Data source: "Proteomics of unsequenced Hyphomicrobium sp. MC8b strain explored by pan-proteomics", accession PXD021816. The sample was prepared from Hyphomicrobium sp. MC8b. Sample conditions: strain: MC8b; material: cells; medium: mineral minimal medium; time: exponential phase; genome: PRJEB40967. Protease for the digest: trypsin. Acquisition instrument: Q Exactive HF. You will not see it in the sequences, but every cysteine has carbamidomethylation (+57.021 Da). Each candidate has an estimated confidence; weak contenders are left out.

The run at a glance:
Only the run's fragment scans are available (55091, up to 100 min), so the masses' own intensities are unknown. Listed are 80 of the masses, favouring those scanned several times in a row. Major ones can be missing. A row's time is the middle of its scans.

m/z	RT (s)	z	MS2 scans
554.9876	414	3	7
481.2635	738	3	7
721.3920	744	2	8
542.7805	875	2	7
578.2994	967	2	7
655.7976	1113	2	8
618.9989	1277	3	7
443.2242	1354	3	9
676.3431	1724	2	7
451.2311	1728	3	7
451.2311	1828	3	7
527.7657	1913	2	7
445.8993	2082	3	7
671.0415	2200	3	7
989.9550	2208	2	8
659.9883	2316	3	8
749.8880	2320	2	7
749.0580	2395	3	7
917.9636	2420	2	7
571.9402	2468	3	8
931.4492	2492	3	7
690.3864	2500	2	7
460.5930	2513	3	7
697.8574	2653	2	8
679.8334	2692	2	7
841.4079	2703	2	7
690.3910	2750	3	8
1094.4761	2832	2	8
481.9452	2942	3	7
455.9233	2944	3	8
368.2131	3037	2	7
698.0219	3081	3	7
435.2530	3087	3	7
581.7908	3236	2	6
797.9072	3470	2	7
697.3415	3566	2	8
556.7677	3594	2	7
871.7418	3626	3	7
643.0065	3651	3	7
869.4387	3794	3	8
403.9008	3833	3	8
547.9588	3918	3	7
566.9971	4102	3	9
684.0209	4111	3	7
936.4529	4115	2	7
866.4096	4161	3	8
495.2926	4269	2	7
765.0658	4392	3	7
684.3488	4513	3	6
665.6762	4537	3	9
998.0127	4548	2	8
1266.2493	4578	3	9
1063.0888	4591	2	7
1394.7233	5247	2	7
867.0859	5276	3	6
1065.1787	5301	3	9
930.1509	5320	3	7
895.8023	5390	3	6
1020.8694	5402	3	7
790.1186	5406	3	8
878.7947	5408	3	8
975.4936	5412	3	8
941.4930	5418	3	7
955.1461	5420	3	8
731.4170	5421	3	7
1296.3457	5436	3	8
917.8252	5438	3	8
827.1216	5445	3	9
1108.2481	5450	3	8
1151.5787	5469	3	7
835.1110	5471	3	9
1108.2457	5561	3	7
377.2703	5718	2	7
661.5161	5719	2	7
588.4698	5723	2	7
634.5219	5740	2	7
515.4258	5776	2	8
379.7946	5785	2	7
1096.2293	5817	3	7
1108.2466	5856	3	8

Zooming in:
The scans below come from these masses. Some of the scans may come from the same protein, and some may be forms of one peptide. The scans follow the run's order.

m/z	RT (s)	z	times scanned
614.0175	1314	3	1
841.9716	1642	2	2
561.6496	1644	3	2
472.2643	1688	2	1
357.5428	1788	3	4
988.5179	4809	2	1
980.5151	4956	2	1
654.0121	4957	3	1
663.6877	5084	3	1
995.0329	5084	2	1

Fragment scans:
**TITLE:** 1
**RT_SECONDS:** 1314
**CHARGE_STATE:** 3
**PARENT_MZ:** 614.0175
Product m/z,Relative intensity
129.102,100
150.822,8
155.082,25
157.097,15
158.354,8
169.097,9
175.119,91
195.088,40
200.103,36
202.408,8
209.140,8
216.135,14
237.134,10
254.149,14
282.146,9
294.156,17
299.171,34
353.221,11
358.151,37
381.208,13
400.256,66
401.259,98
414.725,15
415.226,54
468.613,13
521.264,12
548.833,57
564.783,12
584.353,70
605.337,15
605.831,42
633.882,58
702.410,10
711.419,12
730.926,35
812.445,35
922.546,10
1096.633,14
Plausible peptides:
1) SKYGHVAPATVGVIQRR as its M+1 isotope (confidence 0.90)
Protein: Helicase HerA-like C-terminal domain-containing protein (SAMN04488557_0730, A0A1I7MY10, Hyphomicrobium facile)
Fragment assignments: y1 at 175.12, b2 at 216.14, internal GHV at 294.16, internal YGH at 358.15, y10^2 at 548.83, y11^2 at 584.35, y12^2 at 633.88, y13^2 at 702.41, y6-17 at 711.42, y14^2 at 730.93, y15^2 at 812.45

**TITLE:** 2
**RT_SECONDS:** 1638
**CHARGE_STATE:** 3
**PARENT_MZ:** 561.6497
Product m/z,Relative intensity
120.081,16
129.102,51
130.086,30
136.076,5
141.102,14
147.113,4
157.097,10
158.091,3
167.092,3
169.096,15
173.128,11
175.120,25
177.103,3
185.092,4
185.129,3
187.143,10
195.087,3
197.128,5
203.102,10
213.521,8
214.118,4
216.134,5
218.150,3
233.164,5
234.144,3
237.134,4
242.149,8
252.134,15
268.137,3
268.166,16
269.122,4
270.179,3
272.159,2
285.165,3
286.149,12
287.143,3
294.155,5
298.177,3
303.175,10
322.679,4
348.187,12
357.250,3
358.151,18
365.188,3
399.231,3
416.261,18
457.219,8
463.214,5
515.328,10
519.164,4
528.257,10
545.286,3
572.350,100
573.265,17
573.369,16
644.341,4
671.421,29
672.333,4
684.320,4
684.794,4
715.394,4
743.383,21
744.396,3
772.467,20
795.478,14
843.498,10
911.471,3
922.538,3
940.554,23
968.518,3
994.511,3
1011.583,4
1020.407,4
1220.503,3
Plausible peptides:
1) SKYGHVAPATVGVIQR (confidence 0.98)
Protein: Helicase HerA-like C-terminal domain-containing protein (SAMN04488557_0730, A0A1I7MY10, Hyphomicrobium facile)
Fragment assignments: internal VG-28 at 129.10, imm. Y at 136.08, internal AP-28 at 141.10, internal VG at 157.10, y1-17 at 158.09, internal GH-28 at 167.09, internal AP at 169.10, y1 at 175.12, internal GH at 195.09, b2 at 216.13, internal HV at 237.13, internal IQ at 242.15, internal VAP at 268.17, internal GVI at 270.18, internal ATV at 272.16, y2-18 at 285.17, y2-17 at 286.15, b5^2 at 287.14, internal GHV at 294.16, y2 at 303.18, internal YGH at 358.15, y3-17 at 399.23, y3 at 416.26, internal YGHV at 457.22, y4 at 515.33, y5 at 572.35, y6 at 671.42, b7 at 743.38, y7 at 772.47, y8 at 843.50, b9 at 911.47, y9-18 at 922.54, y9 at 940.55, b10-18 at 994.51, y10 at 1011.58

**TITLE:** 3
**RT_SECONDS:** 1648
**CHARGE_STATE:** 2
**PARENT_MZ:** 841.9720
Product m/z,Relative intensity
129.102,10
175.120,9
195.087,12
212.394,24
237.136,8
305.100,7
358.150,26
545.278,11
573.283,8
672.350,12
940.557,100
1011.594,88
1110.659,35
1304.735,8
Same neutral mass as scan 2, in a different charge state and at about the same time. Shared peaks include that scan's y1, y9 and y10.
Plausible peptides:
1) SKYGHVAPATVGVIQR (confidence 0.90)
Protein: Helicase HerA-like C-terminal domain-containing protein (SAMN04488557_0730, A0A1I7MY10, Hyphomicrobium facile)
Fragment assignments: y1 at 175.12, internal GH at 195.09, internal HV at 237.14, internal YGH at 358.15, b5 at 573.28, b6 at 672.35, y9 at 940.56, y10 at 1011.59, y11 at 1110.66, y13 at 1304.74

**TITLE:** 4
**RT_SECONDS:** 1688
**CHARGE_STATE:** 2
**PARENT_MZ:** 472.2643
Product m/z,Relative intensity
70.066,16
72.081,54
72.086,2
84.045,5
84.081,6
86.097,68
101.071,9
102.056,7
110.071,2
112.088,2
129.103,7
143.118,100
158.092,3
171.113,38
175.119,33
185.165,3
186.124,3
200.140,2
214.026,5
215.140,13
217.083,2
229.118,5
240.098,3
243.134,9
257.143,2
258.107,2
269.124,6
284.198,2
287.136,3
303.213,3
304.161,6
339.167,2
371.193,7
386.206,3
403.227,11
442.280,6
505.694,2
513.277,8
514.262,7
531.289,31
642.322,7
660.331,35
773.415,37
Plausible peptides:
1) AVLEQVER (confidence 0.98)
Protein: a variant or close relative of Helicase HerA-like C-terminal domain-containing protein (SAMN04488557_0730, A0A1I7MY10, Hyphomicrobium facile)
Fragment assignments: imm. V at 72.08, imm. E-18 at 84.05, imm. L/I at 86.10, imm. Q at 101.07, imm. E at 102.06, imm. R-17 at 112.09, a2 at 143.12, y1-17 at 158.09, b2 at 171.11, y1 at 175.12, internal LE-28 at 215.14, internal VE at 229.12, internal EQ-18 at 240.10, internal LE at 243.13, y4-18^2 at 257.14, internal EQ at 258.11, b3 at 284.20, y2-17 at 287.14, y2 at 304.16, internal LEQ at 371.19, y3-17 at 386.21, y3 at 403.23, y4-18 at 513.28, y4-17 at 514.26, y4 at 531.29, y5-18 at 642.32, y5 at 660.33, y6 at 773.42

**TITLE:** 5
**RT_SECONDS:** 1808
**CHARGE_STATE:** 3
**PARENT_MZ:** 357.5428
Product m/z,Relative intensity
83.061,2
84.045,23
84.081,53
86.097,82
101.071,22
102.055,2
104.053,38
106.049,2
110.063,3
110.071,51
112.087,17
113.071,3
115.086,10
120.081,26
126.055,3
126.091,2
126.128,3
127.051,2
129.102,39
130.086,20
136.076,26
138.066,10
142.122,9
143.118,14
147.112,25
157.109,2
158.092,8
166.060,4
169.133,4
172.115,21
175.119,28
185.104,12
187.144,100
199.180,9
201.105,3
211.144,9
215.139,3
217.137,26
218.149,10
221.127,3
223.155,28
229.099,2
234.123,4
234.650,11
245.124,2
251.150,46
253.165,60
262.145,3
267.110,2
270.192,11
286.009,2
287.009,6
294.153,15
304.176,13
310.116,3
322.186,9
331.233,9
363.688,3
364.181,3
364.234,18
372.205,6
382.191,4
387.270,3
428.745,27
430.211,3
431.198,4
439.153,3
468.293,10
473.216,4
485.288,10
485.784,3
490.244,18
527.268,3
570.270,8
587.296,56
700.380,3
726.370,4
Plausible peptides:
1) TLIRPPMSR (confidence 0.99)
Protein: Helicase HerA-like C-terminal domain-containing protein (SAMN04488557_0730, A0A1I7MY10, Hyphomicrobium facile)
Fragment assignments: imm. L/I at 86.10, imm. M at 104.05, imm. R-17 at 112.09, y1-18 at 157.11, y1-17 at 158.09, y1 at 175.12, a2 at 187.14, b2 at 215.14, y2-17 at 245.12, y5^2 at 294.15, y6-17^2 at 363.69, y6^2 at 372.21, y7^2 at 428.75, y4-17 at 473.22, y8^2 at 485.29, y4 at 490.24, y5-17 at 570.27, y5 at 587.30, y6-17 at 726.37

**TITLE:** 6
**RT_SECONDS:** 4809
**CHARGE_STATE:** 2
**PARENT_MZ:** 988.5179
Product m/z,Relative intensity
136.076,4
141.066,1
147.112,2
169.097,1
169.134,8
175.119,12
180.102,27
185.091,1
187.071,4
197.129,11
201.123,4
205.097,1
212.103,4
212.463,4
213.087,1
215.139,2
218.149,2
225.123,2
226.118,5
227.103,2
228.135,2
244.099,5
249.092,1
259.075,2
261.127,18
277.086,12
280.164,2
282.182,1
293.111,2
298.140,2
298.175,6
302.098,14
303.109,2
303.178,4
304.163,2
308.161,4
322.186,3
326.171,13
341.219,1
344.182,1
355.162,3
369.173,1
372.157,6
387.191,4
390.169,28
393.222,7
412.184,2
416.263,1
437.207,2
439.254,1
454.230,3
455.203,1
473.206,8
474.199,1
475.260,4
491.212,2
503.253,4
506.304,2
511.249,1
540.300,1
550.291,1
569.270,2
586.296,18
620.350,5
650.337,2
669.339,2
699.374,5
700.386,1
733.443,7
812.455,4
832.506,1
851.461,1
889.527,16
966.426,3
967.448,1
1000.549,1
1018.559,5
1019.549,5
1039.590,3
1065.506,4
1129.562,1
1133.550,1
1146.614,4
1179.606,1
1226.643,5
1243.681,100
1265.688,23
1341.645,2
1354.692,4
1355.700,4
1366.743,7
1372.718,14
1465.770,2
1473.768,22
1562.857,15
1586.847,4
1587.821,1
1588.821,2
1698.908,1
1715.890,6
Plausible peptides:
1) LM(ox)ELTEPQEGVLNIAFR (confidence 0.90)
Protein: Helicase HerA-like C-terminal domain-containing protein (SAMN04488557_0730, A0A1I7MY10, Hyphomicrobium facile)
Fragment assignments: y1 at 175.12, internal EG at 187.07, b2-64 at 197.13, internal LT at 215.14, internal PQ at 226.12, internal EP at 227.10, internal LN at 228.14, internal M(ox)E-28 at 249.09, internal M(ox)E-18 at 259.08, b2 at 261.13, internal M(ox)E at 277.09, y2 at 322.19, b3-64 at 326.17, internal LNI at 341.22, internal ELT at 344.18, internal EPQ at 355.16, b3-18 at 372.16, b3 at 390.17, y3 at 393.22, internal PQEG at 412.18, b4-64 at 439.25, a4 at 475.26, b4 at 503.25, y4 at 506.30, internal PQEGV at 511.25, b5-64 at 540.30, b5-18 at 586.30, y5 at 620.35, b6-64 at 669.34, y6 at 733.44, y7 at 832.51, y8 at 889.53, y9-18 at 1000.55, y9 at 1018.56, y10 at 1146.61, y11-17 at 1226.64, y11 at 1243.68, y12-18 at 1354.69, y12-17 at 1355.70, y12 at 1372.72, y13 at 1473.77, y14 at 1586.85, y15 at 1715.89

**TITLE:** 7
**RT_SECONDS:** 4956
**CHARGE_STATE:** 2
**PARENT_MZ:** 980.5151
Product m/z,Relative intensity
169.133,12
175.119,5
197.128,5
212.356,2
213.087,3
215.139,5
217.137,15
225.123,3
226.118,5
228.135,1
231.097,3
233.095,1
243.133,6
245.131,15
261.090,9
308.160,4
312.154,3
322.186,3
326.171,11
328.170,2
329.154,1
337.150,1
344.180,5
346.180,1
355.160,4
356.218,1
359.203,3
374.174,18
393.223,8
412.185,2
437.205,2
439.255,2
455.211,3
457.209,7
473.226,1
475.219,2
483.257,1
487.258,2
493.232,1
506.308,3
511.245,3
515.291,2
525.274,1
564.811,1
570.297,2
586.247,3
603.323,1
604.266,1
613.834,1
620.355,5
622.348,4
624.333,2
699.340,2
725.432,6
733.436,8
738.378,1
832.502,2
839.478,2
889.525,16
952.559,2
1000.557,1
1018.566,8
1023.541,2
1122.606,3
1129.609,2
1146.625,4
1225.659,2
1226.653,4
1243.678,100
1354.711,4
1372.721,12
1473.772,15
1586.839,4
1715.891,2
Relative to scan 6, this peptide measures about 16.01 Da lighter. Shared peaks include that scan's y8, y9, y10, y11, y12, y13, y14 and y15. Shifted by that mass: that scan's b4 to 487.26.
Plausible peptides:
1) LMELTEPQEGVLNIAFR (confidence 0.99)
Protein: Helicase HerA-like C-terminal domain-containing protein (SAMN04488557_0730, A0A1I7MY10, Hyphomicrobium facile)
Fragment assignments: y1 at 175.12, internal LT-18 at 197.13, internal TE-18 at 213.09, internal LT at 215.14, a2 at 217.14, internal EL-18 at 225.12, internal PQ at 226.12, internal LN at 228.14, internal TE at 231.10, internal ME-28 at 233.10, internal EL at 243.13, b2 at 245.13, internal ME at 261.09, y2 at 322.19, internal ELT-18 at 326.17, internal EPQ-18 at 337.15, internal ELT at 344.18, a3 at 346.18, internal EPQ at 355.16, b3 at 374.17, y3 at 393.22, internal PQEG at 412.19, internal ELTE at 473.23, internal MELT at 475.22, b4 at 487.26, y4 at 506.31, y10-18^2 at 564.81, b5-18 at 570.30, y5-17 at 603.32, y11-17^2 at 613.83, y5 at 620.36, y11^2 at 622.35, internal PQEGVL at 624.33, b6-18 at 699.34, y6 at 733.44, y7 at 832.50, y8 at 889.53, y9-18 at 1000.56, y9 at 1018.57, y10 at 1146.63, y11-18 at 1225.66, y11-17 at 1226.65, y11 at 1243.68, y12-18 at 1354.71, y12 at 1372.72, y13 at 1473.77, y14 at 1586.84, y15 at 1715.89

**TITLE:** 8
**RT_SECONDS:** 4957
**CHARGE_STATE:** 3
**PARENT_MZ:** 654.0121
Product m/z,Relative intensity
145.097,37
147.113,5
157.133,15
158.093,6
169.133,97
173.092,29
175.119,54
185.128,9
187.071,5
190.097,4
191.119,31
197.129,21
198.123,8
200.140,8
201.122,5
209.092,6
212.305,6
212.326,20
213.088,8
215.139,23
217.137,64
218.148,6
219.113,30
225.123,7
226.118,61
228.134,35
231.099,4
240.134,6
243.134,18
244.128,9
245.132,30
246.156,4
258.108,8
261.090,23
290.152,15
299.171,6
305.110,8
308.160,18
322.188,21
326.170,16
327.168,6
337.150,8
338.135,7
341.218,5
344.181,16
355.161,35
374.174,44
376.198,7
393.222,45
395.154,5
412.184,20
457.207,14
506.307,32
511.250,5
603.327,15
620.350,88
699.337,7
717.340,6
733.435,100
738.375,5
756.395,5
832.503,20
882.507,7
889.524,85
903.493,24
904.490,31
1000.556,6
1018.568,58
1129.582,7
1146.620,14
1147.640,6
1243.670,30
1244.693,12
The same neutral mass as scan 7, at another charge and at about the same time. Recurring here: scan 7's y4, y5, y6, y7, y8, y9, y10 and y11.
Plausible peptides:
1) LMELTEPQEGVLNIAFR (confidence 0.99)
Protein: Helicase HerA-like C-terminal domain-containing protein (SAMN04488557_0730, A0A1I7MY10, Hyphomicrobium facile)
Fragment assignments: internal IA-28 at 157.13, y1-17 at 158.09, y1 at 175.12, internal IA at 185.13, internal EG at 187.07, internal AF-28 at 191.12, internal LT-18 at 197.13, internal PQ-28 at 198.12, internal LN-28 at 200.14, internal TE-18 at 213.09, internal LT at 215.14, a2 at 217.14, internal AF at 219.11, internal EL-18 at 225.12, internal PQ at 226.12, internal LN at 228.13, internal TE at 231.10, internal EL at 243.13, b2 at 245.13, internal QE at 258.11, internal ME at 261.09, internal NIA at 299.17, y2 at 322.19, internal ELT-18 at 326.17, internal EPQ-18 at 337.15, internal LNI at 341.22, internal ELT at 344.18, internal EPQ at 355.16, b3 at 374.17, y3-17 at 376.20, y3 at 393.22, internal PQEG at 412.18, y4 at 506.31, internal PQEGV at 511.25, y5-17 at 603.33, y5 at 620.35, b6-18 at 699.34, b6 at 717.34, y6 at 733.44, y7 at 832.50, y8 at 889.52, y9-18 at 1000.56, y9 at 1018.57, y10 at 1146.62, y11 at 1243.67

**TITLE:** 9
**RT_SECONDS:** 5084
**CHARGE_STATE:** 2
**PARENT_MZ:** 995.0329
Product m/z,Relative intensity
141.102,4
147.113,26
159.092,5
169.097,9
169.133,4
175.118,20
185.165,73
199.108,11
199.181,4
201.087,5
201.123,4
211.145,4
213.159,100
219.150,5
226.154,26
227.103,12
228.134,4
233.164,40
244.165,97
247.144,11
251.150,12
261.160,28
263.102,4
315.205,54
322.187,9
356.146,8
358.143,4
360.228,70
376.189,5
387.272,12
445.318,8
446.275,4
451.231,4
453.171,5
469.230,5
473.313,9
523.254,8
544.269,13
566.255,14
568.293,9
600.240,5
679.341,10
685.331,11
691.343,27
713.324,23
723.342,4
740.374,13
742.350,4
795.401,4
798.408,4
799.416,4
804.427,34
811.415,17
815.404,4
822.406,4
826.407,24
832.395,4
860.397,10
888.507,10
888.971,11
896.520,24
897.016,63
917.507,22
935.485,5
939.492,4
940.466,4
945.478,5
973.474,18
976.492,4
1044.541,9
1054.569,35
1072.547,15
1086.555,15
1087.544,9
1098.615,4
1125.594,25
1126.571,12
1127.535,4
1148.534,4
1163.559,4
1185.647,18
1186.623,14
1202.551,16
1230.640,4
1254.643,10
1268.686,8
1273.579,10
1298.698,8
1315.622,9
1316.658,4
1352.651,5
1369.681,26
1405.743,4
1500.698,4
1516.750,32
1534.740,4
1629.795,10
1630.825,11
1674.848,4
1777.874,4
Plausible peptides:
1) LVFLFDEAHLLFNDAPK (confidence 0.99)
Protein: Helicase HerA-like C-terminal domain-containing protein (SAMN04488557_0730, A0A1I7MY10, Hyphomicrobium facile)
Fragment assignments: internal AP-28 at 141.10, y1 at 147.11, internal AP at 169.10, a2 at 185.17, internal EA at 201.09, b2 at 213.16, internal VF-28 at 219.15, y2-18 at 226.15, internal FL-28 at 233.16, y2 at 244.17, internal VF at 247.14, internal HL at 251.15, internal FL at 261.16, internal FD at 263.10, y3 at 315.21, internal AHL at 322.19, b3 at 360.23, internal LFD at 376.19, a4 at 445.32, internal EAHL at 451.23, internal DEAH at 453.17, b4 at 473.31, internal FLFD at 523.25, y5 at 544.27, y12^2 at 685.33, y6 at 691.34, y7 at 804.43, y14^2 at 815.40, y8 at 917.51, b8 at 935.49, y9 at 1054.57, b9 at 1072.55, y10 at 1125.59, b10 at 1185.65, y11 at 1254.64, b11 at 1298.70, y12-17 at 1352.65, y12 at 1369.68, y13 at 1516.75, y14 at 1629.80, b14 at 1674.85

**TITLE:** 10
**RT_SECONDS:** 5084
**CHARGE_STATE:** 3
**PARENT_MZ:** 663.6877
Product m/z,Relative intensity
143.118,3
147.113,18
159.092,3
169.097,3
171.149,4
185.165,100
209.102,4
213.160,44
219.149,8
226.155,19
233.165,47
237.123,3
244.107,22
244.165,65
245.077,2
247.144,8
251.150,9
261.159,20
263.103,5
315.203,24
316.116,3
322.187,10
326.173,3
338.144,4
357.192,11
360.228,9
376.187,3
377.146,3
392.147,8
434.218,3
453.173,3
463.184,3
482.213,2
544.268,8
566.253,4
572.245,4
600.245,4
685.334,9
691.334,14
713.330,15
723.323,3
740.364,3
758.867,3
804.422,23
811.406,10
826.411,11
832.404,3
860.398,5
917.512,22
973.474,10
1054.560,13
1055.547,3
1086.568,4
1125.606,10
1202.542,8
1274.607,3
The same neutral mass as scan 9, at another charge and at about the same time. Recurring here: scan 9's y3, y5, y6, y7, y8, y9, y10 and y12^2.
Plausible peptides:
1) LVFLFDEAHLLFNDAPK (confidence 0.99)
Protein: Helicase HerA-like C-terminal domain-containing protein (SAMN04488557_0730, A0A1I7MY10, Hyphomicrobium facile)
Fragment assignments: y1 at 147.11, internal AP at 169.10, a2 at 185.17, internal AH at 209.10, b2 at 213.16, internal VF-28 at 219.15, y2-18 at 226.16, internal FL-28 at 233.17, y2 at 244.17, internal DE at 245.08, internal VF at 247.14, internal HL at 251.15, internal FL at 261.16, internal FD at 263.10, y3 at 315.20, internal DEA at 316.12, internal AHL at 322.19, internal EAH at 338.14, b3 at 360.23, internal LFD at 376.19, internal FND at 377.15, internal FDE at 392.15, internal DEAH at 453.17, internal FDEA at 463.18, y5 at 544.27, y12^2 at 685.33, y6 at 691.33, y13^2 at 758.87, y7 at 804.42, y8 at 917.51, y9 at 1054.56, y10 at 1125.61

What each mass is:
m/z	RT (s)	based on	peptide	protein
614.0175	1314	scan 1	SKYGHVAPATVGVIQRR as its M+1 isotope	Helicase HerA-like C-terminal domain-containing protein (A0A1I7MY10)
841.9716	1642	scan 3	SKYGHVAPATVGVIQR	Helicase HerA-like C-terminal domain-containing protein (A0A1I7MY10)
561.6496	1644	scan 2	SKYGHVAPATVGVIQR	Helicase HerA-like C-terminal domain-containing protein (A0A1I7MY10)
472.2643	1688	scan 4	AVLEQVER	a variant or close relative of Helicase HerA-like C-terminal domain-containing protein (A0A1I7MY10)
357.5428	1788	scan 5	TLIRPPMSR	Helicase HerA-like C-terminal domain-containing protein (A0A1I7MY10)
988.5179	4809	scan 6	LM(ox)ELTEPQEGVLNIAFR	Helicase HerA-like C-terminal domain-containing protein (A0A1I7MY10)
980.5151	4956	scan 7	LMELTEPQEGVLNIAFR	Helicase HerA-like C-terminal domain-containing protein (A0A1I7MY10)
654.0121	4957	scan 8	LMELTEPQEGVLNIAFR	Helicase HerA-like C-terminal domain-containing protein (A0A1I7MY10)
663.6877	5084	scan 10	LVFLFDEAHLLFNDAPK	Helicase HerA-like C-terminal domain-containing protein (A0A1I7MY10)
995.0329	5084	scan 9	LVFLFDEAHLLFNDAPK	Helicase HerA-like C-terminal domain-containing protein (A0A1I7MY10)

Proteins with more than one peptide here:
- Scans 1, 2, 3, 4, 5, 6, 7, 8, 9 and 10: 6 peptides of Helicase HerA-like C-terminal domain-containing protein (SAMN04488557_0730, A0A1I7MY10, Hyphomicrobium facile) or of its close relatives.